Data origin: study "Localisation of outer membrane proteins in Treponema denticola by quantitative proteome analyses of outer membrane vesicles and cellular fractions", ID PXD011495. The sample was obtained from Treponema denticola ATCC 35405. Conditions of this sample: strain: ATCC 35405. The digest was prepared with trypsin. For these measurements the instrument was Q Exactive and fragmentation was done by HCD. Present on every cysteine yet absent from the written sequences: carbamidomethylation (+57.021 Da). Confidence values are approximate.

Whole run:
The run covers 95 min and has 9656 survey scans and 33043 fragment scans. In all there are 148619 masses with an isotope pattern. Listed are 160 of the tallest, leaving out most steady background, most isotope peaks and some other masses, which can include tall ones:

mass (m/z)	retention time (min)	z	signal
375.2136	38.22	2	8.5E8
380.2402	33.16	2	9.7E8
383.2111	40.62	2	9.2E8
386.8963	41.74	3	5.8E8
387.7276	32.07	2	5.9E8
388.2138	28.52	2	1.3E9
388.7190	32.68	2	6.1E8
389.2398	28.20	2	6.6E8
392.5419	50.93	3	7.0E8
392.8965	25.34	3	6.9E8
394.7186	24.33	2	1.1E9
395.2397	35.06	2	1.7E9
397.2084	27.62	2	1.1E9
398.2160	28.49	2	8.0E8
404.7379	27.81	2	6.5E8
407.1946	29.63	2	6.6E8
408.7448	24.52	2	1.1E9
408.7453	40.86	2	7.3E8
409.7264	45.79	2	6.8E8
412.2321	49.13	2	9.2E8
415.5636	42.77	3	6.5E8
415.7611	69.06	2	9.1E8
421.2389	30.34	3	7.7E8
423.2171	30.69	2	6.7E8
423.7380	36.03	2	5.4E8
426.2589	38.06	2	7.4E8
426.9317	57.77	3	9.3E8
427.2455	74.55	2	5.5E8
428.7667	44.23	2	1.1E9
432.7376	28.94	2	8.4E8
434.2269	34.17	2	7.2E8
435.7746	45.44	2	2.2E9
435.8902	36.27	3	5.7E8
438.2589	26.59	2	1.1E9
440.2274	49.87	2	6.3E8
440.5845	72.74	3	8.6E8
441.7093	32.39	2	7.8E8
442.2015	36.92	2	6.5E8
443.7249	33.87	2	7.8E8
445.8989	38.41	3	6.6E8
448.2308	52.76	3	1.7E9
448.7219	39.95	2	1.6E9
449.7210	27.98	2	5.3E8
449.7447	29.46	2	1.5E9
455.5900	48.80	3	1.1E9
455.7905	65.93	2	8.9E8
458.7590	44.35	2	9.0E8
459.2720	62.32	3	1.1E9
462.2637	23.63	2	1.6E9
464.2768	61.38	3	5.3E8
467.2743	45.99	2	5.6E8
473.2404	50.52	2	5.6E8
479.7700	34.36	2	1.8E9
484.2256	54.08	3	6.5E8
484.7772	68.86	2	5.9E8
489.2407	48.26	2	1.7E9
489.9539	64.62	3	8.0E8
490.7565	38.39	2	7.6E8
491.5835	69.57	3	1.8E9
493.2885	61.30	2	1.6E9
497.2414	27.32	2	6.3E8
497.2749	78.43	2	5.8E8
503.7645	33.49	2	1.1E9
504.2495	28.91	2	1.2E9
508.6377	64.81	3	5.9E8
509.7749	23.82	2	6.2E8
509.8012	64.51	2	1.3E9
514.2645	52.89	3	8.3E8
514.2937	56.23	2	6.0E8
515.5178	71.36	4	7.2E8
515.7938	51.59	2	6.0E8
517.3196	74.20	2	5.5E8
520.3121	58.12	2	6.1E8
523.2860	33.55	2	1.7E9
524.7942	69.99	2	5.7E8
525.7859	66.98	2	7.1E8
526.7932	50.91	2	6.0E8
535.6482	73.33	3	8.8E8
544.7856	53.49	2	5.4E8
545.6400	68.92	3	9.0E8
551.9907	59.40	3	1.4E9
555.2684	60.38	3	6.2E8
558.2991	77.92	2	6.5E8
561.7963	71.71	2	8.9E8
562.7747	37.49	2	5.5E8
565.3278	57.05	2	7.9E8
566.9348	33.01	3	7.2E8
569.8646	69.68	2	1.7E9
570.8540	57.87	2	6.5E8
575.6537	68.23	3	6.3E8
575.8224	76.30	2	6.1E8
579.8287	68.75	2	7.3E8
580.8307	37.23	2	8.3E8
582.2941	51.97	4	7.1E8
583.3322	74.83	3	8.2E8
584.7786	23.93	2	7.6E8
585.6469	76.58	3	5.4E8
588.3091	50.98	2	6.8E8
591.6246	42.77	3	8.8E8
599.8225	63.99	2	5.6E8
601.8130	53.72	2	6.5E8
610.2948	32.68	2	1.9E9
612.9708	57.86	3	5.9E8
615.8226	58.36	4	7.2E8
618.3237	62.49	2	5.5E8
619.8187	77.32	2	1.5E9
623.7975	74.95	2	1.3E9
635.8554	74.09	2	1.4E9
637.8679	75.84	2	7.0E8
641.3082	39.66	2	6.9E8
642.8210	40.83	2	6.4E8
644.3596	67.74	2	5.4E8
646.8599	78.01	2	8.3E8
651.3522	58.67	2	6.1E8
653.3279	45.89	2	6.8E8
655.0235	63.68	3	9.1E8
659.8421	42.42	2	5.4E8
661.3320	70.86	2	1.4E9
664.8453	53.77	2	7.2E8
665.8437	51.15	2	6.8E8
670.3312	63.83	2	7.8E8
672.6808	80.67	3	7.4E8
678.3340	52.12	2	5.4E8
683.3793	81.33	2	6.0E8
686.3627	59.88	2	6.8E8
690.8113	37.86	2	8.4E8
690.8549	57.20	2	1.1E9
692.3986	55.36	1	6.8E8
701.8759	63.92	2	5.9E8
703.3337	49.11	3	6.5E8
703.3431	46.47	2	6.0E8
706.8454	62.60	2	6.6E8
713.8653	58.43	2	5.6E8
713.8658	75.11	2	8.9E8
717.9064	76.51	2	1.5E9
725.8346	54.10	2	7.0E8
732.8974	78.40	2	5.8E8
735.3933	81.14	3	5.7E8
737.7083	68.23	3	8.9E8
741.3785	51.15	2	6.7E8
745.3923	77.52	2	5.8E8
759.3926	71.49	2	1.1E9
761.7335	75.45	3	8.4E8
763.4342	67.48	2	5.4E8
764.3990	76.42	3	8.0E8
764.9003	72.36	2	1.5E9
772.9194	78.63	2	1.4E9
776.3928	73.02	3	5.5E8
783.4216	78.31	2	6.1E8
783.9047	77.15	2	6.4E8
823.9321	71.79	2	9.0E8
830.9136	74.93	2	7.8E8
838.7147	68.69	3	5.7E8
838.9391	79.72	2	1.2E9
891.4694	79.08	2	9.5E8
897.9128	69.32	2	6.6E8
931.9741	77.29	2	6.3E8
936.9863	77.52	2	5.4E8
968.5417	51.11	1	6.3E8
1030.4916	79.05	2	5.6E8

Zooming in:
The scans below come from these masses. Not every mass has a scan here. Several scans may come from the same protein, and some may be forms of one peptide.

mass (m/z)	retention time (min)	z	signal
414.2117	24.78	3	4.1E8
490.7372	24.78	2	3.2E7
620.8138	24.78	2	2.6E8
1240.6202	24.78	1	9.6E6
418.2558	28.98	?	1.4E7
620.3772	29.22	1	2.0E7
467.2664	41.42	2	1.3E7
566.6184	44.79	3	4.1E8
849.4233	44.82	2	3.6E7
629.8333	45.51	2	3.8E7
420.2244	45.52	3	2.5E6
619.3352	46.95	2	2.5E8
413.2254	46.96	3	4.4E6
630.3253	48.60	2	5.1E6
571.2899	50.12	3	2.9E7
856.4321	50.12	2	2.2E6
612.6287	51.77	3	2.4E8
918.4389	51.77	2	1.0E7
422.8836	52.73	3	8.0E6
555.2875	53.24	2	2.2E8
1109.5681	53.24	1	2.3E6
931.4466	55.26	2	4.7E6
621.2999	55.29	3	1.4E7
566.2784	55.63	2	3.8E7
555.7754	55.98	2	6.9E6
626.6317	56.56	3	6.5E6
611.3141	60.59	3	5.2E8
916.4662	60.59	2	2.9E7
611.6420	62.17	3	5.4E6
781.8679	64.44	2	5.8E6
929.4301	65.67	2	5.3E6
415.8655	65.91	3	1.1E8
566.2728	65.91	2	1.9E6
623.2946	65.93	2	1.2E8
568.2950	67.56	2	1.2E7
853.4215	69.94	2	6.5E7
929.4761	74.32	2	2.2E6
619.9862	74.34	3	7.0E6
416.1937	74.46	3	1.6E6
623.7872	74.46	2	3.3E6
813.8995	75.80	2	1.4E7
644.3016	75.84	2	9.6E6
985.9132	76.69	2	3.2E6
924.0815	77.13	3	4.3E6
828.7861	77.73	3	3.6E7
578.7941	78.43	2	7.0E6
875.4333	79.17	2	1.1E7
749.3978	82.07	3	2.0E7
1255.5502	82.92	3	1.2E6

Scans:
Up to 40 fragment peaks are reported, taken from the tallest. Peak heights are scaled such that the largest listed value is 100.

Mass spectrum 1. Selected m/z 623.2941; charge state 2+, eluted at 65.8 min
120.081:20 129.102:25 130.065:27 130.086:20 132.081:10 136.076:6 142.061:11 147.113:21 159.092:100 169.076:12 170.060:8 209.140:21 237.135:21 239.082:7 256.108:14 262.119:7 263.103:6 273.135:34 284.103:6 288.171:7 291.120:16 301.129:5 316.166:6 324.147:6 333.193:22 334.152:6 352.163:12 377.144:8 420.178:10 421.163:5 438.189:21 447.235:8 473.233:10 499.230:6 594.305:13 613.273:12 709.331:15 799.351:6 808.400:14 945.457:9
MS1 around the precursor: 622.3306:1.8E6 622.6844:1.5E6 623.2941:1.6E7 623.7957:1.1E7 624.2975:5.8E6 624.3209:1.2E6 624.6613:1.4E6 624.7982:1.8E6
Candidates, best first:
* NWHVDFNWK (very high, 99%)
Labelled peaks: 120.08 = imm F | 129.10 = y1-H2O | 130.09 = y1-NH3 | 147.11 = y1 | 159.09 = imm W | 209.14 = internal HV-CO | 237.14 = internal HV | 262.12 = internal FN | 263.10 = internal DF | 273.14 = a2 | 284.10 = b2-NH3 | 301.13 = b2 | 316.17 = y2-NH3 | 324.15 = internal WH | 333.19 = y2 | 352.16 = internal HVD | 377.14 = internal DFN | 420.18 = b3-H2O | 421.16 = b3-NH3 | 438.19 = b3 | 447.24 = y3 | 473.23 = y7^2 | 499.23 = internal HVDF | 594.31 = y4 | 709.33 = y5 | 799.35 = b6 | 808.40 = y6 | 945.46 = y7

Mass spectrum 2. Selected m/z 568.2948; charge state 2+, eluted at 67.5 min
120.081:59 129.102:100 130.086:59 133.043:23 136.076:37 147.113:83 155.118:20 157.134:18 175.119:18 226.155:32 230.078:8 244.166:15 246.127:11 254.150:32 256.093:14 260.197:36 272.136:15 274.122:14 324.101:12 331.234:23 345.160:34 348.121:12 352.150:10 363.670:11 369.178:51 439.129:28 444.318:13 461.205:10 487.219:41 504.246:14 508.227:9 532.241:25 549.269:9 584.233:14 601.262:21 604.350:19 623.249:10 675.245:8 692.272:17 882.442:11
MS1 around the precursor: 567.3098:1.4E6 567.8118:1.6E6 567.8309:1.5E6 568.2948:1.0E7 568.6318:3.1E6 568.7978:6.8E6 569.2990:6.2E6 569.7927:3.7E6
Candidates, best first:
* [+26.0157]-INDYCLAIK (high, 90%)
Labelled peaks: 129.10 = y1-H2O | 130.09 = y1-NH3 | 133.04 = imm C(cam) | 136.08 = imm Y | 147.11 = y1 | 226.16 = a2 | 230.08 = internal ND | 246.13 = internal CL-CO | 254.15 = b2 | 260.20 = y2 | 274.12 = internal CL | 324.10 = internal YC | 331.23 = y3 | 345.16 = internal CLA | 352.15 = b3-NH3 | 369.18 = b3 | 439.13 = internal DYC | 444.32 = y4 | 504.25 = a4 | 508.23 = internal YCLA | 532.24 = b4 | 604.35 = y5 | 675.25 = b5-NH3 | 692.27 = b5 | 882.44 = y7

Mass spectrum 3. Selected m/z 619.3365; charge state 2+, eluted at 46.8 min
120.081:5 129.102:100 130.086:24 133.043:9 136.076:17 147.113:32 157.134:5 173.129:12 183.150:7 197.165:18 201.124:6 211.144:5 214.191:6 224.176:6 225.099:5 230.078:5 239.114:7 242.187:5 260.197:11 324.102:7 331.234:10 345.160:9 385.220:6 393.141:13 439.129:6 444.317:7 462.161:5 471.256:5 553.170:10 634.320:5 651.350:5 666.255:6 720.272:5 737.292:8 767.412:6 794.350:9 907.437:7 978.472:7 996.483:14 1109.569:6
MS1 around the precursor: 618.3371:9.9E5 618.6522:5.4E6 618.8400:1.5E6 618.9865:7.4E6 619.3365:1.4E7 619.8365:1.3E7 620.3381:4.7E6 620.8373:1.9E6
Compared with scan 2, the neutral mass is about 102.08 Da heavier. Shared peaks include scan 2's y1, y2, y3 and y4. Moved by the same mass: that scan's b3 to 471.26 (b4 here), b4 to 634.32 (b5 here), b5 to 794.35 (b6 here).
Candidates, best first:
* KINDYCLAIK (very high, 99%)
Labelled peaks: 129.10 = y1-H2O | 130.09 = y1-NH3 | 133.04 = imm C(cam) | 136.08 = imm Y | 147.11 = y1 | 214.19 = a2 | 224.18 = b2-H2O | 230.08 = internal ND | 242.19 = b2 | 260.20 = y2 | 324.10 = internal YC | 331.23 = y3 | 345.16 = internal CLA | 393.14 = internal NDY | 439.13 = internal DYC | 444.32 = y4 | 471.26 = b4 | 553.17 = internal NDYC | 634.32 = b5 | 767.41 = y6 | 794.35 = b6 | 907.44 = b7 | 978.47 = b8 | 996.48 = y8 | 1109.57 = y9

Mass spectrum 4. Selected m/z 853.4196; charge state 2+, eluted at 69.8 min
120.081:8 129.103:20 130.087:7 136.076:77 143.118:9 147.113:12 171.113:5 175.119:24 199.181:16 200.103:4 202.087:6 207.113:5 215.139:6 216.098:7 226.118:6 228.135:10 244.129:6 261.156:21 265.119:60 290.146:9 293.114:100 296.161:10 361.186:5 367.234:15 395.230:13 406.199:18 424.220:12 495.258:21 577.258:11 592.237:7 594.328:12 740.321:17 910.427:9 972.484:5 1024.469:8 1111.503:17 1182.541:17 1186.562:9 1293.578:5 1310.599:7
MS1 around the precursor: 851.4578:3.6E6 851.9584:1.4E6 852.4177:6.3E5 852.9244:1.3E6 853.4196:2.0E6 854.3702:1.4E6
Candidates, best first:
* YELIDNTNFVAYNK selected as M+2 (high, 95%)
Labelled peaks: 120.08 = imm F | 129.10 = y1-H2O | 130.09 = y1-NH3 | 136.08 = imm Y | 143.12 = internal VA-CO | 147.11 = y1 | 171.11 = internal VA | 216.10 = internal NT | 244.13 = y2-NH3 | 261.16 = y2 | 265.12 = a2 | 293.11 = b2 | 361.19 = internal NFV | 406.20 = b3 | 424.22 = y3 | 495.26 = y4 | 594.33 = y5

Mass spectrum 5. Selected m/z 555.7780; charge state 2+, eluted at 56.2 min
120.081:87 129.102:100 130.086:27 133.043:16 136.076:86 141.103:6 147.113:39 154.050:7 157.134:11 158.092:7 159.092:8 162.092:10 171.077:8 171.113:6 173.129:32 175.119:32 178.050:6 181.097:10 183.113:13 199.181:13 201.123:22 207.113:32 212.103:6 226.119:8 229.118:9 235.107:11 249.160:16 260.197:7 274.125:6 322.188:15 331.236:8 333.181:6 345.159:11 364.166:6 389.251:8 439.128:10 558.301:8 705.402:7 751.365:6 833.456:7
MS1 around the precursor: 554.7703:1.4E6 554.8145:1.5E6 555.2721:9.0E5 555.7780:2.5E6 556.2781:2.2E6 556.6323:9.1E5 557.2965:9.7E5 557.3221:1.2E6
Against scan 2, the neutral mass is about 25.03 Da lighter. Shared peaks include scan 2's y1, y2 and y3. Shifted by that mass: scan 2's b2 to 229.12.
Candidates, best first:
* IN[+0.9840]DYCLAIK (very high, 98%)
Labelled peaks: 129.10 = y1-H2O | 130.09 = y1-NH3 | 133.04 = imm C(cam) | 136.08 = imm Y | 147.11 = y1 | 201.12 = a2 | 229.12 = b2 | 260.20 = y2 | 331.24 = y3 | 345.16 = internal CLA | 439.13 = internal DYC

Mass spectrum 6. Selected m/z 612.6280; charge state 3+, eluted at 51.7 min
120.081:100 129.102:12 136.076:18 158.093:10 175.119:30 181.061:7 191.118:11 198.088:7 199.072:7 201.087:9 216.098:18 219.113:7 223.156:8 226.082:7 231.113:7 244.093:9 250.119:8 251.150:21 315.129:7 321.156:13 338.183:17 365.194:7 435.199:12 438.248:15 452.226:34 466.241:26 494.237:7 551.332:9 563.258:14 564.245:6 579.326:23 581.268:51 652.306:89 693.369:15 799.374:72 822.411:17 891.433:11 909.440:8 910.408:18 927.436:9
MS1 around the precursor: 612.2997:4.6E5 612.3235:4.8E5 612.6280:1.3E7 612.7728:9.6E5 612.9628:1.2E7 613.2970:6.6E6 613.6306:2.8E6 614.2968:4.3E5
Candidates, best first:
* GGTLHLNESQFAENYR (very high, 99%)
Labelled peaks: 120.08 = imm F | 136.08 = imm Y | 158.09 = y1-NH3 | 175.12 = y1 | 191.12 = internal FA-CO | 198.09 = b3-H2O | 201.09 = internal AE | 216.10 = b3 | 219.11 = internal FA | 223.16 = internal LH-CO | 226.08 = internal NE-H2O | 244.09 = internal NE | 251.15 = internal LH | 315.13 = internal AEN | 321.16 = y2-NH3 | 338.18 = y2 | 365.19 = internal HLN | 435.20 = y3-NH3 | 438.25 = a5 | 452.23 = y3 | 466.24 = b5 | 494.24 = internal HLNE | 551.33 = a6 | 563.26 = y4-H2O | 564.25 = y4-NH3 | 579.33 = b6 | 581.27 = y4 | 652.31 = y5 | 693.37 = b7 | 799.37 = y6 | 822.41 = b8 | 891.43 = b9-H2O | 909.44 = b9 | 910.41 = y7-NH3 | 927.44 = y7

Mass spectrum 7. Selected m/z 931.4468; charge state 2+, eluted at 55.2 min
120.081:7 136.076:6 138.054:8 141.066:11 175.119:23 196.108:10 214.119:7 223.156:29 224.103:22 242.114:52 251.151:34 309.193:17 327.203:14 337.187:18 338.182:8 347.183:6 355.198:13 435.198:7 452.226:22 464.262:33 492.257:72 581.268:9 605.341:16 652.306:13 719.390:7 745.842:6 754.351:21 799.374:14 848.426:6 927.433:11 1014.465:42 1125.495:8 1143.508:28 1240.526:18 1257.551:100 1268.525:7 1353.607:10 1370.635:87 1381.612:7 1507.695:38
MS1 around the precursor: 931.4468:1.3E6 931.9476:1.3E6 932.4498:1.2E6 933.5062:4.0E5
Compared with scan 6, the neutral mass is about 26.02 Da heavier. The peaks in common include scan 6's y1, y2, y3, y4, y5, y6 and y7. Shifted by that mass: scan 6's b3 to 242.11, b5 to 492.26, b6 to 605.34, b7 to 719.39, b8 to 848.43.
Candidates, best first:
* [+26.0157]-GGTLHLNESQFAENYR (high, 90%)
Labelled peaks: 120.08 = imm F | 136.08 = imm Y | 141.07 = b2 | 175.12 = y1 | 214.12 = a3 | 223.16 = internal LH-CO | 224.10 = b3-H2O | 242.11 = b3 | 251.15 = internal LH | 327.20 = a4 | 337.19 = b4-H2O | 338.18 = y2 | 355.20 = b4 | 435.20 = y3-NH3 | 452.23 = y3 | 464.26 = a5 | 492.26 = b5 | 581.27 = y4 | 605.34 = b6 | 652.31 = y5 | 719.39 = b7 | 745.84 = y12-NH3^2 | 754.35 = y12^2 | 799.37 = y6 | 848.43 = b8 | 927.43 = y7 | 1014.47 = y8 | 1125.50 = y9-H2O | 1143.51 = y9 | 1240.53 = y10-NH3 | 1257.55 = y10 | 1353.61 = y11-NH3 | 1370.64 = y11 | 1507.70 = y12

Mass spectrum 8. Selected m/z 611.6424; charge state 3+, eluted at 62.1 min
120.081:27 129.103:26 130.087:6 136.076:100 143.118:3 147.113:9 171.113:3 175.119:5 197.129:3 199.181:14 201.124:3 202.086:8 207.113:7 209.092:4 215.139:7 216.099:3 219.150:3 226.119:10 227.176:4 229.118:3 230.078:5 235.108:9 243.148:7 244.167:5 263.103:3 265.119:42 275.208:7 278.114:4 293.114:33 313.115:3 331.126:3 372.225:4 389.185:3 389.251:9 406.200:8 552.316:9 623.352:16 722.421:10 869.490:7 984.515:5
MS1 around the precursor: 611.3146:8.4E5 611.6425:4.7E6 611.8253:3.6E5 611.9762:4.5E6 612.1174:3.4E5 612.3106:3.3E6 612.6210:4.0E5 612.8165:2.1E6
Candidates, best first:
* YELIDNTN[+0.9840]FVAYNKK (high, 95%)
Labelled peaks: 120.08 = imm F | 129.10 = y1-H2O | 130.09 = y1-NH3 | 136.08 = imm Y | 143.12 = internal VA-CO | 147.11 = y1 | 171.11 = internal VA | 199.18 = internal LI-CO | 201.12 = internal ID-CO | 207.11 = internal AY-CO | 216.10 = internal NT | 227.18 = internal LI | 229.12 = internal ID | 230.08 = internal DN | 235.11 = internal AY | 243.15 = internal NK | 263.10 = internal N[+0.9840]F | 265.12 = a2 | 275.21 = y2 | 278.11 = internal YN | 293.11 = b2 | 313.12 = internal DNT-H2O | 331.13 = internal DNT | 372.23 = y3-NH3 | 389.25 = y3 | 406.20 = b3 | 552.32 = y4 | 623.35 = y5 | 722.42 = y6 | 869.49 = y7 | 984.52 = y8

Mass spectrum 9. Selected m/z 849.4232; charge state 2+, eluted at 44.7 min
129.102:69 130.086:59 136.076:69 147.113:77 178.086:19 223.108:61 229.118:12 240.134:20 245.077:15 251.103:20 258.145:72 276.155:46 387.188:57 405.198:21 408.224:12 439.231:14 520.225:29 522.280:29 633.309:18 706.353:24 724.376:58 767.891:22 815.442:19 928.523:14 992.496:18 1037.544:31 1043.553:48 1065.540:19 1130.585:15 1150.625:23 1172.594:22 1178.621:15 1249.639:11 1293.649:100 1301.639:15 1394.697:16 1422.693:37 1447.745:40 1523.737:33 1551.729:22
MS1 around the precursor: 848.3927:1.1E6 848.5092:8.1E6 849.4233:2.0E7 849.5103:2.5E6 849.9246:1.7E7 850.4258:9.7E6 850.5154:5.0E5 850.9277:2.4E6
Candidates, best first:
* YSPTTRPYVLDEEK (very high, 99%)
Labelled peaks: 129.10 = y1-H2O | 130.09 = y1-NH3 | 136.08 = imm Y | 147.11 = y1 | 223.11 = a2 | 229.12 = internal LD | 245.08 = internal DE | 251.10 = b2 | 258.15 = y2-H2O | 276.16 = y2 | 387.19 = y3-H2O | 405.20 = y3 | 520.23 = y4 | 633.31 = y5 | 706.35 = b6 | 724.38 = y12^2 | 767.89 = y13^2 | 992.50 = y8 | 1037.54 = a9 | 1065.54 = b9 | 1130.59 = y9-H2O | 1150.63 = a10 | 1178.62 = b10 | 1249.64 = y10 | 1293.65 = b11 | 1394.70 = a12 | 1422.69 = b12 | 1447.75 = y12 | 1523.74 = a13 | 1551.73 = b13

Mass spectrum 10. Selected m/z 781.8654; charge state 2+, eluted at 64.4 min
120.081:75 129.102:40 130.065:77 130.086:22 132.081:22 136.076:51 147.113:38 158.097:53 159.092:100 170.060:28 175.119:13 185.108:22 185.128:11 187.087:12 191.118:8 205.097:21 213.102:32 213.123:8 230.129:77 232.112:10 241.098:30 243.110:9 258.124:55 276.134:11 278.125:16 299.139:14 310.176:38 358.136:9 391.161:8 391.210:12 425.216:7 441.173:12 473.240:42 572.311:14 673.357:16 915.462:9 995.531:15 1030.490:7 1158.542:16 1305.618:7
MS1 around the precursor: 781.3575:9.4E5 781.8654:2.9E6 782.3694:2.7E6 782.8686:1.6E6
Candidates, best first:
* WAFGADNQTVYYK (very high, 99%)
Labelled peaks: 120.08 = imm F | 129.10 = y1-H2O | 130.09 = y1-NH3 | 136.08 = imm Y | 147.11 = y1 | 159.09 = imm W | 205.10 = internal FG | 230.13 = a2 | 243.11 = internal NQ | 258.12 = b2 | 276.13 = internal AFG | 310.18 = y2 | 358.14 = internal DNQ | 391.16 = internal FGAD | 473.24 = y3 | 572.31 = y4 | 673.36 = y5 | 915.46 = y7 | 1030.49 = y8 | 1158.54 = y10 | 1305.62 = y11

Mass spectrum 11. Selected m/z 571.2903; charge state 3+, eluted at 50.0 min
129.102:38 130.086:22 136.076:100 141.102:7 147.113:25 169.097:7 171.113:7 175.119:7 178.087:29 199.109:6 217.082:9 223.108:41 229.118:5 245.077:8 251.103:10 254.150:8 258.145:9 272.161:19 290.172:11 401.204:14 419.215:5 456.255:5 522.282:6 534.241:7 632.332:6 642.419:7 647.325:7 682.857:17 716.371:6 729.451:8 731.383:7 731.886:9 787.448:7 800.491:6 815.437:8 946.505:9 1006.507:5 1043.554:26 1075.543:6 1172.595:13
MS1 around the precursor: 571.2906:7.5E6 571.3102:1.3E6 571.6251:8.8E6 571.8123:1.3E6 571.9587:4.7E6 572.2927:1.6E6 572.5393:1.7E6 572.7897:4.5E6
Compared with scan 9, the neutral mass is about 14.02 Da heavier. The peaks in common include that scan's b2 and y1. Shifted by that mass: that scan's y2 to 290.17, y3 to 419.22, y4 to 534.24, y5 to 647.33, y8 to 1006.51.
Candidates, best first:
* YSPTTRPYVLDEE[+14.0157]K (high, 85%)
* anything else (very low, 15%)
Labelled peaks: 129.10 = y1-H2O | 130.09 = y1-NH3 | 136.08 = imm Y | 147.11 = y1 | 171.11 = internal PT-CO | 199.11 = internal PT | 217.08 = internal DE-CO | 223.11 = a2 | 229.12 = internal LD | 245.08 = internal DE | 251.10 = b2 | 272.16 = y2-H2O | 290.17 = y2 | 401.20 = y3-H2O | 419.22 = y3 | 456.26 = internal PTTR | 534.24 = y4 | 632.33 = y10^2 | 647.33 = y5 | 682.86 = y11^2 | 716.37 = internal PTTRPY | 731.38 = y12^2 | 731.89 = y12^2+i | 1006.51 = y8

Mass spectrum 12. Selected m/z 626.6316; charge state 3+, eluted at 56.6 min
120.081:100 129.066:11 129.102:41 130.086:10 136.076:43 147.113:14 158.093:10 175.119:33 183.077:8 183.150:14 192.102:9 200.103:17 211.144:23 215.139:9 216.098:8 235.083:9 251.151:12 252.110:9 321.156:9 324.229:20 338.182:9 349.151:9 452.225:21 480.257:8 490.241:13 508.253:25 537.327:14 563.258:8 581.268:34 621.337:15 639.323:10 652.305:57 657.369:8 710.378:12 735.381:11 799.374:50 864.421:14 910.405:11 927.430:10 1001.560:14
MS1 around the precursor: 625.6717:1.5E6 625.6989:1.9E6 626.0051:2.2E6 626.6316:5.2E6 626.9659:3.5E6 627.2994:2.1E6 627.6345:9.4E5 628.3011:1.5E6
Relative to scan 6, the neutral mass is about 42.01 Da heavier. Shared peaks include scan 6's y1, y2, y3, y4, y5, y6 and y7. Shifted by that mass: scan 6's b5 to 508.25, b6 to 621.34, b7 to 735.38, b8 to 864.42.
Candidates, best first:
* [+42.0106]-GGTLHLNESQFAENYR (moderate, 75%)
* anything else (very low, 25%)
Labelled peaks: 120.08 = imm F | 129.07 = a2 | 136.08 = imm Y | 158.09 = y1-NH3 | 175.12 = y1 | 215.14 = internal TL | 216.10 = internal SQ | 251.15 = internal LH | 321.16 = y2-NH3 | 338.18 = y2 | 452.23 = y3 | 480.26 = a5 | 490.24 = b5-H2O | 508.25 = b5 | 563.26 = y4-H2O | 581.27 = y4 | 621.34 = b6 | 652.31 = y5 | 735.38 = b7 | 799.37 = y6 | 864.42 = b8 | 910.41 = y7-NH3 | 927.43 = y7

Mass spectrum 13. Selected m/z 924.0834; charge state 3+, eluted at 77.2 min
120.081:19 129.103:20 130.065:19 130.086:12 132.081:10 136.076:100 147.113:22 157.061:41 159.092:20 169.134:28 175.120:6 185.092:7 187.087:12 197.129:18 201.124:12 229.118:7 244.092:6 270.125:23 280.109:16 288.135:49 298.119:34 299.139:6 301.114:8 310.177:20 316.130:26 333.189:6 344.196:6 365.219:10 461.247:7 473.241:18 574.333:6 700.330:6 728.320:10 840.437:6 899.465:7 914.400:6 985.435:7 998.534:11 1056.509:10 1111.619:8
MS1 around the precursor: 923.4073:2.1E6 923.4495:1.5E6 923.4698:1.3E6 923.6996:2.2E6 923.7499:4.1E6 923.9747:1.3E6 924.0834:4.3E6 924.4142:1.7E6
Candidates, best first:
* EWYPVFCSHWAFGADNQTVYYK selected as M+2 (low, 60%)
* anything else (low, 40%)
Labelled peaks: 120.08 = imm F | 129.10 = y1-H2O | 130.09 = y1-NH3 | 136.08 = imm Y | 147.11 = y1 | 159.09 = imm W | 169.13 = internal PV-CO | 197.13 = internal PV | 201.12 = internal TV | 244.09 = internal GAD | 288.14 = a2 | 298.12 = b2-H2O | 301.11 = internal ADN | 310.18 = y2 | 316.13 = b2 | 344.20 = internal PVF | 473.24 = y3 | 728.32 = internal PVFCSH

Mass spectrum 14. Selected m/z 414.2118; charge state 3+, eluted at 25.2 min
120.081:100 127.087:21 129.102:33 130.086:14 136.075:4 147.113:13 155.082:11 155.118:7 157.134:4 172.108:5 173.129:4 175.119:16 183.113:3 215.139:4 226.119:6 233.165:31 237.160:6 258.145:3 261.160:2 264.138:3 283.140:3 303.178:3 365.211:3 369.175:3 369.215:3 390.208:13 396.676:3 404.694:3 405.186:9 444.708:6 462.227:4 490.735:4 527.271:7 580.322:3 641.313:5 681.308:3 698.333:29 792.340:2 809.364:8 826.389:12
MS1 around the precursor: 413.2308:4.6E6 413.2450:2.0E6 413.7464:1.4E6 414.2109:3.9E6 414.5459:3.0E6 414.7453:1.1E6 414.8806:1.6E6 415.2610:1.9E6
Candidates, best first:
* FIGPQGNHSQR (very high, 99%)
Labelled peaks: 120.08 = imm F | 127.09 = internal GP-CO | 155.08 = internal GP | 175.12 = y1 | 226.12 = internal PQ | 233.17 = a2 | 261.16 = b2 | 264.14 = y4^2 | 283.14 = internal GPQ | 303.18 = y2 | 390.21 = y3 | 404.69 = y7-H2O^2 | 405.19 = y7-NH3^2 | 462.23 = y8^2 | 490.74 = y9^2 | 527.27 = y4 | 641.31 = y5 | 681.31 = y6-NH3 | 698.33 = y6 | 809.36 = y7-NH3 | 826.39 = y7

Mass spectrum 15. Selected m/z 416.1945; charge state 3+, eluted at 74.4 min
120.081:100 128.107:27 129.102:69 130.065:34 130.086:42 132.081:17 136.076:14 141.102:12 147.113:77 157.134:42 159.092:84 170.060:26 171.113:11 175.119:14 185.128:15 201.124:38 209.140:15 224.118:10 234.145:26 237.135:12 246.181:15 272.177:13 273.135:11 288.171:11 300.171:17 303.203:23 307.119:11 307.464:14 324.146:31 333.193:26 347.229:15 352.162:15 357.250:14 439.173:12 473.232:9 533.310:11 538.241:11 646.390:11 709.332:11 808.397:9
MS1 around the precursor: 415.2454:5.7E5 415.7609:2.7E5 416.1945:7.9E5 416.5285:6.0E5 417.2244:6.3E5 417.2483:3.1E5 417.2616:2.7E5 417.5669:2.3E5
Relative to scan 1, the neutral mass is about 0.99 Da heavier. Shared peaks include scan 1's y1, y2, y5, y6 and y7^2. Shifted by that mass: scan 1's b3 to 439.17.
Candidates, best first:
* N[+0.9840]WHVDFNWK (very high, 98%)
Labelled peaks: 120.08 = imm F | 129.10 = y1-H2O | 130.09 = y1-NH3 | 147.11 = y1 | 159.09 = imm W | 209.14 = internal HV-CO | 224.12 = y3^2 | 237.14 = internal HV | 324.15 = internal WH | 333.19 = y2 | 352.16 = internal HVD | 439.17 = b3 | 473.23 = y7^2 | 538.24 = b4 | 709.33 = y5 | 808.40 = y6

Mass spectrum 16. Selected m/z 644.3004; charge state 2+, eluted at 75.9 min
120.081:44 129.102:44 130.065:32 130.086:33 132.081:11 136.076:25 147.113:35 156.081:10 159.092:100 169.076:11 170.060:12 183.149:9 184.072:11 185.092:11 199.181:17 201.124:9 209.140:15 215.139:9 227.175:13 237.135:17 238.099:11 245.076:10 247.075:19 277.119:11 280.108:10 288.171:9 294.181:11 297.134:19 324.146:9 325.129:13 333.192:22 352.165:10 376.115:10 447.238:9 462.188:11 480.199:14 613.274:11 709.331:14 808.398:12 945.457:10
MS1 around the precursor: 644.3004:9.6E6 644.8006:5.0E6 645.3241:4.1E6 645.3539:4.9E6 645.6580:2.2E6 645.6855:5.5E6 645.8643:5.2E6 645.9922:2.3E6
Compared with scan 1, the neutral mass is about 42.01 Da heavier. The peaks in common include that scan's y1, y2, y3, y5, y6 and y7. Moved by the same mass: scan 1's b3 to 480.20.
Candidates, best first:
* [+42.0106]-NWHVDFNWK (high, 85%)
* anything else (very low, 15%)
Labelled peaks: 120.08 = imm F | 129.10 = y1-H2O | 130.09 = y1-NH3 | 147.11 = y1 | 159.09 = imm W | 209.14 = internal HV-CO | 237.14 = internal HV | 324.15 = internal WH | 325.13 = b2-H2O | 333.19 = y2 | 447.24 = y3 | 462.19 = b3-H2O | 480.20 = b3 | 709.33 = y5 | 808.40 = y6 | 945.46 = y7

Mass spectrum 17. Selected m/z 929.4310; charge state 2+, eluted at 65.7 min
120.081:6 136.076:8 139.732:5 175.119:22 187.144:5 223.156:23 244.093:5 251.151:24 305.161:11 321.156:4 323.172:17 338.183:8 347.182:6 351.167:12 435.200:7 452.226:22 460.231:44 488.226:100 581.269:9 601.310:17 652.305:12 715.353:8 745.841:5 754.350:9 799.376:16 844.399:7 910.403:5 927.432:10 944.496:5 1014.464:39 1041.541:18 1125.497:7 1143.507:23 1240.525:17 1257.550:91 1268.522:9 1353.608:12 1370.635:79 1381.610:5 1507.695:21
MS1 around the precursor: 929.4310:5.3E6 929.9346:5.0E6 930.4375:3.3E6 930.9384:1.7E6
Candidates, best first: unidentified

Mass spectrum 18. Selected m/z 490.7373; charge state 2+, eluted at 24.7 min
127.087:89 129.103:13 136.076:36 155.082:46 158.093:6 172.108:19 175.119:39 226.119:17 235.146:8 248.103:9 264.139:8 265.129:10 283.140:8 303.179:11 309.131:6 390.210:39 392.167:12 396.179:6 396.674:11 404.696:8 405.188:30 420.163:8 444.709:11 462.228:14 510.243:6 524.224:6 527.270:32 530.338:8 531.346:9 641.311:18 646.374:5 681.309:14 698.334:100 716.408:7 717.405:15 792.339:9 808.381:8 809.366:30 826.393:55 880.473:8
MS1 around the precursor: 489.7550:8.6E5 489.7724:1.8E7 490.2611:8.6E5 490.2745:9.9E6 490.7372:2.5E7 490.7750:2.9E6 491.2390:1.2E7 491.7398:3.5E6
Relative to scan 14, the neutral mass is about 260.15 Da lighter. The two peak together, so the shorter may have broken off the longer in the ion source. Recurring here: that scan's y2, y3, y4, y4^2, y5, y6, y7 and y8^2.
Candidates, best first:
* GPQGNHSQR (very high, 99%)
Labelled peaks: 127.09 = a2 | 155.08 = b2 | 158.09 = y1-NH3 | 175.12 = y1 | 226.12 = internal PQ | 264.14 = y4^2 | 265.13 = b3-H2O | 283.14 = b3 | 303.18 = y2 | 309.13 = internal GNH | 390.21 = y3 | 404.70 = y7-H2O^2 | 405.19 = y7-NH3^2 | 462.23 = y8^2 | 510.24 = y4-NH3 | 527.27 = y4 | 641.31 = y5 | 681.31 = y6-NH3 | 698.33 = y6 | 808.38 = y7-H2O | 809.37 = y7-NH3 | 826.39 = y7

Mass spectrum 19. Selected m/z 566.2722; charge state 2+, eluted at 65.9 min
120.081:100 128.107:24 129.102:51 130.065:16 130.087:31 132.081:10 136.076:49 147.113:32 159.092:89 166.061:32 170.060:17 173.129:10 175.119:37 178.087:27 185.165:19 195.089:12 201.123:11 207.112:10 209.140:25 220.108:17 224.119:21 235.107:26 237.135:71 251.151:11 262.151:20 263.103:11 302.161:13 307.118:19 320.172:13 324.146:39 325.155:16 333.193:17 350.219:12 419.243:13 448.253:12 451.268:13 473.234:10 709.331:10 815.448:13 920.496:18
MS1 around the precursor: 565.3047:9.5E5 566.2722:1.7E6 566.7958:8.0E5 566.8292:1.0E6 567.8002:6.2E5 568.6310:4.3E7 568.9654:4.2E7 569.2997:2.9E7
Compared with scan 1, this peptide measures about 114.04 Da lighter. The two peak together, so the shorter may have broken off the longer in the ion source. The peaks in common include scan 1's y1, y2, y5 and y7^2. Moved by the same mass: that scan's b3 to 324.15 (b2 here).
Candidates, best first:
* WHVDFNWK (very high, 99%)
Labelled peaks: 120.08 = imm F | 129.10 = y1-H2O | 130.09 = y1-NH3 | 147.11 = y1 | 159.09 = imm W | 324.15 = b2 | 333.19 = y2 | 473.23 = y7^2 | 709.33 = y5

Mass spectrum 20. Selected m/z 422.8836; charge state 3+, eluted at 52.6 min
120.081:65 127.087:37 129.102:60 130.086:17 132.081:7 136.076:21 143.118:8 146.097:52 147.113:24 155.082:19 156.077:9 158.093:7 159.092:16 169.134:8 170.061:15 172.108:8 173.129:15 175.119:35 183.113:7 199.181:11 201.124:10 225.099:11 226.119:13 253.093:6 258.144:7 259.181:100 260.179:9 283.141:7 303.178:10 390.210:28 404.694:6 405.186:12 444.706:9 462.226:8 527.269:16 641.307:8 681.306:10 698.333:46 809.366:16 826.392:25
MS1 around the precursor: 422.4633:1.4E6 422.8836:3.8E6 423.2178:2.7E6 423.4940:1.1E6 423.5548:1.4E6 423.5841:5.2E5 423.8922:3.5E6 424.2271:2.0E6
Relative to scan 14, the neutral mass is about 26.02 Da heavier. Shared peaks include that scan's y1, y2, y3, y4, y5, y6, y7 and y8^2.
Candidates, best first:
* [+26.0157]-FIGPQGNHSQR (high, 85%)
* anything else (very low, 15%)
Labelled peaks: 120.08 = imm F | 127.09 = internal GP-CO | 146.10 = a1 | 155.08 = internal GP | 158.09 = y1-NH3 | 175.12 = y1 | 225.10 = internal HS | 226.12 = internal PQ | 259.18 = a2 | 283.14 = internal GPQ | 303.18 = y2 | 390.21 = y3 | 404.69 = y7-H2O^2 | 405.19 = y7-NH3^2 | 462.23 = y8^2 | 527.27 = y4 | 641.31 = y5 | 681.31 = y6-NH3 | 698.33 = y6 | 809.37 = y7-NH3 | 826.39 = y7

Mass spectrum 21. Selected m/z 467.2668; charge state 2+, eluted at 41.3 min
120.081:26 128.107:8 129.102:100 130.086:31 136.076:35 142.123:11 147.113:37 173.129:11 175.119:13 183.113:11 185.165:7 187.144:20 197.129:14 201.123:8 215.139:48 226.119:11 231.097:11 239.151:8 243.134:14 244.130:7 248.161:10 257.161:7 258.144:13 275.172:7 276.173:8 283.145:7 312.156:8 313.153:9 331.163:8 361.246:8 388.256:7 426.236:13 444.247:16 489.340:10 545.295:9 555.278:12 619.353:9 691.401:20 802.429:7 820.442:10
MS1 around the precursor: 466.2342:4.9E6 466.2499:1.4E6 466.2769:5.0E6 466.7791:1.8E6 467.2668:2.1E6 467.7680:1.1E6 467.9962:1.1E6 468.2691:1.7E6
Candidates, best first:
* LESDKLTK (very high, 99%)
Labelled peaks: 129.10 = y1-H2O | 130.09 = y1-NH3 | 147.11 = y1 | 215.14 = a2 | 243.13 = b2 | 248.16 = y2 | 312.16 = b3-H2O | 313.15 = internal SDK-H2O | 331.16 = internal SDK | 361.25 = y3 | 444.25 = internal SDKL | 489.34 = y4 | 555.28 = b5-H2O | 691.40 = y6 | 802.43 = y7-H2O | 820.44 = y7

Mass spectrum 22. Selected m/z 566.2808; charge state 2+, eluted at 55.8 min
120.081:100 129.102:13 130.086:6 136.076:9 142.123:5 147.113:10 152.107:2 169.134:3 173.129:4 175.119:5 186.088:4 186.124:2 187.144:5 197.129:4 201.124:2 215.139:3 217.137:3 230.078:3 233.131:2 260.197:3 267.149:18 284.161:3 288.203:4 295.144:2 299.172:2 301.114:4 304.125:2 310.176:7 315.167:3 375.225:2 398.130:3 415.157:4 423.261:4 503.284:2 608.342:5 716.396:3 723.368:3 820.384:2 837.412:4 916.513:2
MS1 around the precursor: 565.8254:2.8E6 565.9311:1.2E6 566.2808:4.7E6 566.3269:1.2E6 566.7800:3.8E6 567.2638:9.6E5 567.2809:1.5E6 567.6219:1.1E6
Candidates, best first:
* FFNN[+0.9840]GQLYK (high, 90%)
Labelled peaks: 120.08 = imm F | 129.10 = y1-H2O | 130.09 = y1-NH3 | 136.08 = imm Y | 147.11 = y1 | 186.09 = internal GQ | 230.08 = internal NN[+0.9840] | 267.15 = a2 | 295.14 = b2 | 299.17 = internal GQL | 301.11 = internal N[+0.9840]GQ | 310.18 = y2 | 415.16 = internal NN[+0.9840]GQ | 423.26 = y3 | 608.34 = y5 | 723.37 = y6 | 820.38 = y7-NH3 | 837.41 = y7

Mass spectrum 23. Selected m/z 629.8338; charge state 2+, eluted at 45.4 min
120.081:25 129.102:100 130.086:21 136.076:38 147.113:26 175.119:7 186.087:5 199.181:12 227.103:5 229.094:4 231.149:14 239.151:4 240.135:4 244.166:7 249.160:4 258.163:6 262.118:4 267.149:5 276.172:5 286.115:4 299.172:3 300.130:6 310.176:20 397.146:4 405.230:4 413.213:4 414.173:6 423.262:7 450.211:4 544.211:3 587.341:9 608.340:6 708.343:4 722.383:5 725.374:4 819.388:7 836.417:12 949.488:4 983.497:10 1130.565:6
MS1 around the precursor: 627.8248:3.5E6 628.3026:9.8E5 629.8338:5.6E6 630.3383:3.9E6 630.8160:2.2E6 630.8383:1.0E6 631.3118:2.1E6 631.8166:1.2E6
Compared with scan 22, this peptide measures about 127.11 Da heavier. Recurring here: scan 22's y1, y2, y3 and y5.
Candidates, best first:
* KFFNNGQLYK (very high, 99%)
Labelled peaks: 120.08 = imm F | 129.10 = y1-H2O | 130.09 = y1-NH3 | 136.08 = imm Y | 147.11 = y1 | 186.09 = internal GQ | 229.09 = internal NN | 258.16 = b2-H2O | 262.12 = internal FN | 276.17 = b2 | 286.12 = internal NNG | 299.17 = internal GQL | 300.13 = internal NGQ | 310.18 = y2 | 405.23 = b3-H2O | 413.21 = internal NGQL | 414.17 = internal NNGQ | 423.26 = y3 | 608.34 = y5 | 708.34 = b6 | 722.38 = y6 | 949.49 = b8 | 983.50 = y8 | 1130.57 = y9

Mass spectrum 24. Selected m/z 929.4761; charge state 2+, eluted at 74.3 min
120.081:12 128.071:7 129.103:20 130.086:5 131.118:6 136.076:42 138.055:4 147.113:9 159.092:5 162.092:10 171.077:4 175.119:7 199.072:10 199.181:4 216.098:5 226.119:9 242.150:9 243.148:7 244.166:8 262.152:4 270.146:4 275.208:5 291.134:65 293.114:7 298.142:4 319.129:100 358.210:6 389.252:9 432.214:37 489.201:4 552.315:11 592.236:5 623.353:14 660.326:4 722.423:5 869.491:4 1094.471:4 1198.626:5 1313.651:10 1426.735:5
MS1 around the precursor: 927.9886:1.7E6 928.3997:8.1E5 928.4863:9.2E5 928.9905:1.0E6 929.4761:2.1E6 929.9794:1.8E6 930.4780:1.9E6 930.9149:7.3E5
Compared with scan 8, the neutral mass is about 25.03 Da heavier. The peaks in common include scan 8's y1, y2, y3, y4, y5, y6 and y7.
Candidates, best first:
* [+26.0157]-YELIDNTNFVAYNKK (high, 90%)
Labelled peaks: 120.08 = imm F | 129.10 = y1-H2O | 130.09 = y1-NH3 | 136.08 = imm Y | 147.11 = y1 | 162.09 = a1 | 216.10 = internal NT | 243.15 = internal NK | 275.21 = y2 | 291.13 = a2 | 319.13 = b2 | 389.25 = y3 | 432.21 = b3 | 552.32 = y4 | 623.35 = y5 | 660.33 = b5 | 722.42 = y6 | 869.49 = y7 | 1198.63 = y10 | 1313.65 = y11 | 1426.74 = y12

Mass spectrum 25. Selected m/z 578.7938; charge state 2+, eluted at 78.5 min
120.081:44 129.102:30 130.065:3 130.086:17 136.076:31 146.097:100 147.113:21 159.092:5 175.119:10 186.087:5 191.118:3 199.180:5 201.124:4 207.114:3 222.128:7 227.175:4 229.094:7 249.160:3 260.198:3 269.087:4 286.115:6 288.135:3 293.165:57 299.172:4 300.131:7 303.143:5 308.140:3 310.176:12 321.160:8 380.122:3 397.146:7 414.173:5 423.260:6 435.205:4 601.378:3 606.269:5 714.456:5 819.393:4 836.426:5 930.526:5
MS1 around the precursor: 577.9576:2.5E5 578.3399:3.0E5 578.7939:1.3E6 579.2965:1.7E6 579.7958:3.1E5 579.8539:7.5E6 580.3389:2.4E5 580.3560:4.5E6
Against scan 22, this peptide measures about 25.03 Da heavier. Shared peaks include scan 22's y1, y2 and y3.
Candidates, best first:
* [+26.0157]-FFNNGQLYK (high, 90%)
Labelled peaks: 120.08 = imm F | 129.10 = y1-H2O | 130.09 = y1-NH3 | 136.08 = imm Y | 146.10 = a1 | 147.11 = y1 | 186.09 = internal GQ | 229.09 = internal NN | 286.12 = internal NNG | 293.17 = a2 | 299.17 = internal GQL | 300.13 = internal NGQ | 310.18 = y2 | 321.16 = b2 | 414.17 = internal NNGQ | 423.26 = y3 | 435.21 = b3 | 606.27 = b5 | 819.39 = y7-NH3 | 836.43 = y7

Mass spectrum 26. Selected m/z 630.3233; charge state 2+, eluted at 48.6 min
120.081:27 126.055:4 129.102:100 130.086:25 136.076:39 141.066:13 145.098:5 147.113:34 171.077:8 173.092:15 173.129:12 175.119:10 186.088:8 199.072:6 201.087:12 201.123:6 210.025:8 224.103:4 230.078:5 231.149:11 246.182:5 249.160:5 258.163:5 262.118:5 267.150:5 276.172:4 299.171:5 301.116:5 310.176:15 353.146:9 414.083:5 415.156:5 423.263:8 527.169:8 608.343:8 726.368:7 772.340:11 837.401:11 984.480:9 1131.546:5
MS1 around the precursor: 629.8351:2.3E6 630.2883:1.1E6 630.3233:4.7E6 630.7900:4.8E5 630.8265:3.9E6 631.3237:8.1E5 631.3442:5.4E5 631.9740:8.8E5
Relative to scan 23, the neutral mass is about 0.98 Da heavier. Recurring here: that scan's b2, y1, y2, y3 and y5. Moved by the same mass: that scan's y8 to 984.48, y9 to 1131.55.
Candidates, best first:
* KFFNN[+0.9840]GQLYK (high, 90%)
* KFFN[+0.9840]NGQLYK (very low, 10%)
Labelled peaks for the first candidate: 120.08 = imm F | 129.10 = y1-H2O | 130.09 = y1-NH3 | 136.08 = imm Y | 147.11 = y1 | 258.16 = b2-H2O | 276.17 = b2 | 299.17 = internal GQL | 301.12 = internal N[+0.9840]GQ | 310.18 = y2 | 415.16 = internal NN[+0.9840]GQ | 423.26 = y3 | 608.34 = y5 | 837.40 = b7 | 984.48 = y8 | 1131.55 = y9

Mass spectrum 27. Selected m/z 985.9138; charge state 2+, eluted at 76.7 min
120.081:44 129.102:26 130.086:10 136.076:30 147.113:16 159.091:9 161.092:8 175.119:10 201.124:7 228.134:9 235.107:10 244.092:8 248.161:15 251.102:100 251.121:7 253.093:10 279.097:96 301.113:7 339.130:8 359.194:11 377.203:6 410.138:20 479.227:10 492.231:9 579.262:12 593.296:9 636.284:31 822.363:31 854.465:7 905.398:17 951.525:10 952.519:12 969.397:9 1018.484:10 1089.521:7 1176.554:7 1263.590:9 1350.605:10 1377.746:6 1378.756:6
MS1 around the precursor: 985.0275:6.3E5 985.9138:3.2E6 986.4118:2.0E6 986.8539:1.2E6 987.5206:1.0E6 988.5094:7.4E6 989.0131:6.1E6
Candidates, best first:
* DYMFSSSALM[+15.9949]WGSDETK (very high, 99%)
Labelled peaks: 120.08 = imm F | 129.10 = y1-H2O | 130.09 = y1-NH3 | 136.08 = imm Y | 147.11 = y1 | 159.09 = imm W | 235.11 = internal FS | 248.16 = y2 | 251.10 = a2 | 279.10 = b2 | 359.19 = y3-H2O | 377.20 = y3 | 410.14 = b3 | 492.23 = y4 | 579.26 = y5 | 636.28 = y6 | 822.36 = y7 | 905.40 = y8-CH4SO | 969.40 = y8 | 1018.48 = y9-CH4SO | 1089.52 = y10-CH4SO | 1176.55 = y11-CH4SO | 1263.59 = y12-CH4SO

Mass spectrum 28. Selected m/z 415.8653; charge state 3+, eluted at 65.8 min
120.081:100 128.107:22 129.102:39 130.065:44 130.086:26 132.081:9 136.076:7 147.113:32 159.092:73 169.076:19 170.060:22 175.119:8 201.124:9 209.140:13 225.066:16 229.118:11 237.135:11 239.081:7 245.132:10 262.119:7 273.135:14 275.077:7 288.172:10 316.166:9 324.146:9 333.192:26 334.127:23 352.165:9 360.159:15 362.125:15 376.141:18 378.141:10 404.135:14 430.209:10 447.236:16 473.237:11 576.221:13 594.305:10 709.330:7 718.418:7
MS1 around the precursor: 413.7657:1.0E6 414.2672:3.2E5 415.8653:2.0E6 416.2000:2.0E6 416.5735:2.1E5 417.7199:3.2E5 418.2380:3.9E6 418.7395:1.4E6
The same neutral mass as scan 1, in a different charge state and at about the same time. Recurring here: that scan's y1, y2, y3, y4, y5 and y7^2.
Candidates, best first:
* NWHVDFNWK (very high, 99%)
Labelled peaks: 120.08 = imm F | 129.10 = y1-H2O | 130.09 = y1-NH3 | 147.11 = y1 | 159.09 = imm W | 209.14 = internal HV-CO | 237.14 = internal HV | 262.12 = internal FN | 273.14 = a2 | 316.17 = y2-NH3 | 324.15 = internal WH | 333.19 = y2 | 352.17 = internal HVD | 430.21 = y3-NH3 | 447.24 = y3 | 473.24 = y7^2 | 594.31 = y4 | 709.33 = y5

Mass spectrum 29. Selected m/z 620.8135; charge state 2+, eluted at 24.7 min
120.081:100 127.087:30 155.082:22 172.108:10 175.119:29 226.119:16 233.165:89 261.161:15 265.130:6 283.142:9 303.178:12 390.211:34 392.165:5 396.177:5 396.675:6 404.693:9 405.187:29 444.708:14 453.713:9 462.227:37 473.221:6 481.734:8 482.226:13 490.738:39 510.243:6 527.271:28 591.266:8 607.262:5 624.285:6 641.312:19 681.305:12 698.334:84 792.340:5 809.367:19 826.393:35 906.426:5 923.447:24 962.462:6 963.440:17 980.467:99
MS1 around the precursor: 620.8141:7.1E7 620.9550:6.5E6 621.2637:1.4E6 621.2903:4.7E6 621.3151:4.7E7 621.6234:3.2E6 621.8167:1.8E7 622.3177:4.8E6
The same neutral mass as scan 14, at another charge and at about the same time. Recurring here: that scan's y2, y3, y4, y5, y6, y7, y8^2 and y9^2.
Candidates, best first:
* FIGPQGNHSQR (very high, 99%)
Labelled peaks: 120.08 = imm F | 127.09 = internal GP-CO | 155.08 = internal GP | 175.12 = y1 | 226.12 = internal PQ | 233.17 = a2 | 261.16 = b2 | 283.14 = internal GPQ | 303.18 = y2 | 390.21 = y3 | 404.69 = y7-H2O^2 | 405.19 = y7-NH3^2 | 453.71 = y8-NH3^2 | 462.23 = y8^2 | 481.73 = y9-H2O^2 | 482.23 = y9-NH3^2 | 490.74 = y9^2 | 510.24 = y4-NH3 | 527.27 = y4 | 624.29 = y5-NH3 | 641.31 = y5 | 681.31 = y6-NH3 | 698.33 = y6 | 809.37 = y7-NH3 | 826.39 = y7 | 906.43 = y8-NH3 | 923.45 = y8 | 962.46 = y9-H2O | 963.44 = y9-NH3 | 980.47 = y9

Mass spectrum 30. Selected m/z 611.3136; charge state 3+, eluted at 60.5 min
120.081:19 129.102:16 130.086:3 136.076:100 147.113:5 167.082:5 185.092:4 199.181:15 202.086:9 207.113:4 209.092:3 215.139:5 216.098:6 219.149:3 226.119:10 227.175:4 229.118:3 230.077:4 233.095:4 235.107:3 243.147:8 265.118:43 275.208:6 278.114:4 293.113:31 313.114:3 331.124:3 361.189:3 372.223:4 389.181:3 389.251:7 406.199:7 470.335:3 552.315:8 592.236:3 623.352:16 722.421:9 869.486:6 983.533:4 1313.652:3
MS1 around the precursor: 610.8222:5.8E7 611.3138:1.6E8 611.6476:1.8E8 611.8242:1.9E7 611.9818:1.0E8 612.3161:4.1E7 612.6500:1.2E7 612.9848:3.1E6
Against scan 8, this peptide measures about 0.99 Da lighter. The peaks in common include that scan's b3, y1, y2, y3, y4, y5, y6 and y7. Moved by the same mass: that scan's y8 to 983.53.
Candidates, best first:
* YELIDNTNFVAYNKK (very high, 99%)
Labelled peaks: 120.08 = imm F | 129.10 = y1-H2O | 130.09 = y1-NH3 | 136.08 = imm Y | 147.11 = y1 | 199.18 = internal LI-CO | 207.11 = internal AY-CO | 216.10 = internal NT | 227.18 = internal LI | 229.12 = internal ID | 230.08 = internal DN | 235.11 = internal AY | 243.15 = internal NK | 265.12 = a2 | 275.21 = y2 | 278.11 = internal YN | 293.11 = b2 | 313.11 = internal DNT-H2O | 331.12 = internal DNT | 361.19 = internal NFV | 372.22 = y3-NH3 | 389.25 = y3 | 406.20 = b3 | 552.32 = y4 | 623.35 = y5 | 722.42 = y6 | 869.49 = y7 | 983.53 = y8 | 1313.65 = y11

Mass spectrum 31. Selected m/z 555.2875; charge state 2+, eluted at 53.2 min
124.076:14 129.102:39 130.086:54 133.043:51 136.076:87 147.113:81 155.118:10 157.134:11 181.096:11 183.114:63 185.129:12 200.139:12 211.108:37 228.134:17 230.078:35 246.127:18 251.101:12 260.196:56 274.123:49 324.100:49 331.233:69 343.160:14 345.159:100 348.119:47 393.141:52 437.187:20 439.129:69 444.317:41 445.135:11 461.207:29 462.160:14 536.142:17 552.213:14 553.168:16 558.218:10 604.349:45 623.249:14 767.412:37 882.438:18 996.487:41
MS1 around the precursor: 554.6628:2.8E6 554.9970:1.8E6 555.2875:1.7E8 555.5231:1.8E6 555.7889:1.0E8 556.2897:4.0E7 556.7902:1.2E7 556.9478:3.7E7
Against scan 5, the neutral mass is about 0.98 Da lighter. Shared peaks include scan 5's y1, y2 and y3. Shifted by that mass: that scan's b2 to 228.13.
Candidates, best first:
* INDYCLAIK (very high, 99%)
Labelled peaks: 129.10 = y1-H2O | 130.09 = y1-NH3 | 133.04 = imm C(cam) | 136.08 = imm Y | 147.11 = y1 | 157.13 = internal LA-CO | 185.13 = internal LA | 200.14 = a2 | 211.11 = b2-NH3 | 228.13 = b2 | 230.08 = internal ND | 246.13 = internal CL-CO | 260.20 = y2 | 274.12 = internal CL | 324.10 = internal YC | 331.23 = y3 | 343.16 = b3 | 345.16 = internal CLA | 393.14 = internal NDY | 437.19 = internal YCL | 439.13 = internal DYC | 444.32 = y4 | 552.21 = internal DYCL | 553.17 = internal NDYC | 604.35 = y5 | 767.41 = y6 | 882.44 = y7 | 996.49 = y8

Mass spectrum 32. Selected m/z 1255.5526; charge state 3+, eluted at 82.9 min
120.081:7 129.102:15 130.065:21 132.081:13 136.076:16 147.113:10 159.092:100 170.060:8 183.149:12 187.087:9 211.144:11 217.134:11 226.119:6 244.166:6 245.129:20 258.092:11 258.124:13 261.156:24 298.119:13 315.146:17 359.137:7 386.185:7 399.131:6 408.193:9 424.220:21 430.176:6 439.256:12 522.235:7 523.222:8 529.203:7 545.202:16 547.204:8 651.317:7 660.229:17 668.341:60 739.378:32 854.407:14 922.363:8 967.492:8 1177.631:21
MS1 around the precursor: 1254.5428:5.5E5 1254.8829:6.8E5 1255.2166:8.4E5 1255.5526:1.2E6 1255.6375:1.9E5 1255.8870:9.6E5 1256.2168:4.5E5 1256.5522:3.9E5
Candidates, best first:
* WSDGTPCTADDYVWAWQMWNDPLLDAPFYNK selected as M+2 (high, 85%)
* anything else (very low, 15%)
Labelled peaks: 120.08 = imm F | 129.10 = y1-H2O | 136.08 = imm Y | 147.11 = y1 | 159.09 = imm W | 183.15 = internal PL-CO | 211.14 = internal PL | 217.13 = internal PF-CO | 245.13 = internal PF | 258.09 = internal PC | 258.12 = internal WA | 261.16 = y2 | 315.15 = internal WQ | 359.14 = internal TPC | 386.19 = internal AWQ | 408.19 = internal PFY | 424.22 = y3 | 430.18 = internal PCTA | 439.26 = internal DPLL | 522.24 = internal PFYN | 529.20 = b5-H2O | 545.20 = internal PCTAD | 651.32 = y5-NH3 | 660.23 = internal PCTADD | 668.34 = y5 | 739.38 = y6 | 854.41 = y7 | 967.49 = y8 | 1177.63 = y10

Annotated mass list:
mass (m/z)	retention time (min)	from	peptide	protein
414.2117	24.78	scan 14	FIGPQGNHSQR	Oligopeptide/dipeptide ABC transporter, periplasmic peptide-binding protein, putative (Q73P15)
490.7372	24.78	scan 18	GPQGNHSQR	Oligopeptide/dipeptide ABC transporter, periplasmic peptide-binding protein, putative (Q73P15)
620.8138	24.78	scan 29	FIGPQGNHSQR	Oligopeptide/dipeptide ABC transporter, periplasmic peptide-binding protein, putative (Q73P15)
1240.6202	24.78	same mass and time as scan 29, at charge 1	FIGPQGNHSQR	Oligopeptide/dipeptide ABC transporter, periplasmic peptide-binding protein, putative (Q73P15)
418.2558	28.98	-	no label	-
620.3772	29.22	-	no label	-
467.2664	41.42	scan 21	LESDKLTK	Oligopeptide/dipeptide ABC transporter, periplasmic peptide-binding protein, putative (Q73P15)
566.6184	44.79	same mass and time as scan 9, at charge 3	YSPTTRPYVLDEEK	Oligopeptide/dipeptide ABC transporter, periplasmic peptide-binding protein, putative (Q73P15)
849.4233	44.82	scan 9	YSPTTRPYVLDEEK	Oligopeptide/dipeptide ABC transporter, periplasmic peptide-binding protein, putative (Q73P15)
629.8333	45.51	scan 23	KFFNNGQLYK	Oligopeptide/dipeptide ABC transporter, periplasmic peptide-binding protein, putative (Q73P15)
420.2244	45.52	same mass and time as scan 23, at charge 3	KFFNNGQLYK	Oligopeptide/dipeptide ABC transporter, periplasmic peptide-binding protein, putative (Q73P15)
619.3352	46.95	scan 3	KINDYCLAIK	Oligopeptide/dipeptide ABC transporter, periplasmic peptide-binding protein, putative (Q73P15)
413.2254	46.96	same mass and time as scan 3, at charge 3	KINDYCLAIK	Oligopeptide/dipeptide ABC transporter, periplasmic peptide-binding protein, putative (Q73P15)
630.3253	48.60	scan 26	KFFNN[+0.9840]GQLYK (site uncertain)	Oligopeptide/dipeptide ABC transporter, periplasmic peptide-binding protein, putative (Q73P15)
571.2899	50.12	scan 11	YSPTTRPYVLDEE[+14.0157]K	Oligopeptide/dipeptide ABC transporter, periplasmic peptide-binding protein, putative (Q73P15)
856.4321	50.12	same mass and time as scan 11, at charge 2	YSPTTRPYVLDEE[+14.0157]K	Oligopeptide/dipeptide ABC transporter, periplasmic peptide-binding protein, putative (Q73P15)
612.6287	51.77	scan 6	GGTLHLNESQFAENYR	Oligopeptide/dipeptide ABC transporter, periplasmic peptide-binding protein, putative (Q73P15)
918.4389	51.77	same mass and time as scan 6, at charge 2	GGTLHLNESQFAENYR	Oligopeptide/dipeptide ABC transporter, periplasmic peptide-binding protein, putative (Q73P15)
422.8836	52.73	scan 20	[+26.0157]-FIGPQGNHSQR	Oligopeptide/dipeptide ABC transporter, periplasmic peptide-binding protein, putative (Q73P15)
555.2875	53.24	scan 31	INDYCLAIK	Oligopeptide/dipeptide ABC transporter, periplasmic peptide-binding protein, putative (Q73P15)
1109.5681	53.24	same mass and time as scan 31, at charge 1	INDYCLAIK	Oligopeptide/dipeptide ABC transporter, periplasmic peptide-binding protein, putative (Q73P15)
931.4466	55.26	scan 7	[+26.0157]-GGTLHLNESQFAENYR	Oligopeptide/dipeptide ABC transporter, periplasmic peptide-binding protein, putative (Q73P15)
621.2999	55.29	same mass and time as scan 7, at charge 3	[+26.0157]-GGTLHLNESQFAENYR	Oligopeptide/dipeptide ABC transporter, periplasmic peptide-binding protein, putative (Q73P15)
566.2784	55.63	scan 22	FFNN[+0.9840]GQLYK	Oligopeptide/dipeptide ABC transporter, periplasmic peptide-binding protein, putative (Q73P15)
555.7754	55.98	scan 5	IN[+0.9840]DYCLAIK	Oligopeptide/dipeptide ABC transporter, periplasmic peptide-binding protein, putative (Q73P15)
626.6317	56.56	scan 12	[+42.0106]-GGTLHLNESQFAENYR (uncertain)	Oligopeptide/dipeptide ABC transporter, periplasmic peptide-binding protein, putative (Q73P15), if the peptide is right
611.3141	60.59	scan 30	YELIDNTNFVAYNKK	Oligopeptide/dipeptide ABC transporter, periplasmic peptide-binding protein, putative (Q73P15)
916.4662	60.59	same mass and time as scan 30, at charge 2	YELIDNTNFVAYNKK	Oligopeptide/dipeptide ABC transporter, periplasmic peptide-binding protein, putative (Q73P15)
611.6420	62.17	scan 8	YELIDNTN[+0.9840]FVAYNKK	Oligopeptide/dipeptide ABC transporter, periplasmic peptide-binding protein, putative (Q73P15)
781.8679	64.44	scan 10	WAFGADNQTVYYK	Oligopeptide/dipeptide ABC transporter, periplasmic peptide-binding protein, putative (Q73P15)
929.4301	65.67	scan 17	no label	-
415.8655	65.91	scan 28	NWHVDFNWK	Oligopeptide/dipeptide ABC transporter, periplasmic peptide-binding protein, putative (Q73P15)
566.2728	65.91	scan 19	WHVDFNWK	Oligopeptide/dipeptide ABC transporter, periplasmic peptide-binding protein, putative (Q73P15)
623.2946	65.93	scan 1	NWHVDFNWK	Oligopeptide/dipeptide ABC transporter, periplasmic peptide-binding protein, putative (Q73P15)
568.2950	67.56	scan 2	[+26.0157]-INDYCLAIK	Oligopeptide/dipeptide ABC transporter, periplasmic peptide-binding protein, putative (Q73P15)
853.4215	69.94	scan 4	YELIDNTNFVAYNK selected as M+2	Oligopeptide/dipeptide ABC transporter, periplasmic peptide-binding protein, putative (Q73P15)
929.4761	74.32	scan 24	[+26.0157]-YELIDNTNFVAYNKK	Oligopeptide/dipeptide ABC transporter, periplasmic peptide-binding protein, putative (Q73P15)
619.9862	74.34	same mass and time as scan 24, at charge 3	[+26.0157]-YELIDNTNFVAYNKK	Oligopeptide/dipeptide ABC transporter, periplasmic peptide-binding protein, putative (Q73P15)
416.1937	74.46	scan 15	N[+0.9840]WHVDFNWK	Oligopeptide/dipeptide ABC transporter, periplasmic peptide-binding protein, putative (Q73P15)
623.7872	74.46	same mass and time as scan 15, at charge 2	N[+0.9840]WHVDFNWK	Oligopeptide/dipeptide ABC transporter, periplasmic peptide-binding protein, putative (Q73P15)
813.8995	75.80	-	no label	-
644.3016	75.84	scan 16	[+42.0106]-NWHVDFNWK	Oligopeptide/dipeptide ABC transporter, periplasmic peptide-binding protein, putative (Q73P15)
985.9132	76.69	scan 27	DYMFSSSALM[+15.9949]WGSDETK	Oligopeptide/dipeptide ABC transporter, periplasmic peptide-binding protein, putative (Q73P15)
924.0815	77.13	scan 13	EWYPVFCSHWAFGADNQTVYYK selected as M+2 (uncertain)	Oligopeptide/dipeptide ABC transporter, periplasmic peptide-binding protein, putative (Q73P15), if the peptide is right
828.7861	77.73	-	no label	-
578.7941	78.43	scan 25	[+26.0157]-FFNNGQLYK	Oligopeptide/dipeptide ABC transporter, periplasmic peptide-binding protein, putative (Q73P15)
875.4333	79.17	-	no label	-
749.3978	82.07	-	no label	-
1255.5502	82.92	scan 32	WSDGTPCTADDYVWAWQMWNDPLLDAPFYNK selected as M+2	Oligopeptide/dipeptide ABC transporter, periplasmic peptide-binding protein, putative (Q73P15)

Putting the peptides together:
- Scans 1, 2, 3, 4, 5, 6, 7, 8, 9, 10, 11, 14, 15, 16, 18, 19, 20, 21, 22, 23, 24, 25, 26, 27, 28, 29, 30, 31 and 32: 16 peptides of Oligopeptide/dipeptide ABC transporter, periplasmic peptide-binding protein, putative (TDE_0985, Q73P15). These scans cover residues 87-130, 140-152, 159-189, 198-207 and 209-263 of its 645 residues. Scans 12 and 13 may belong here too.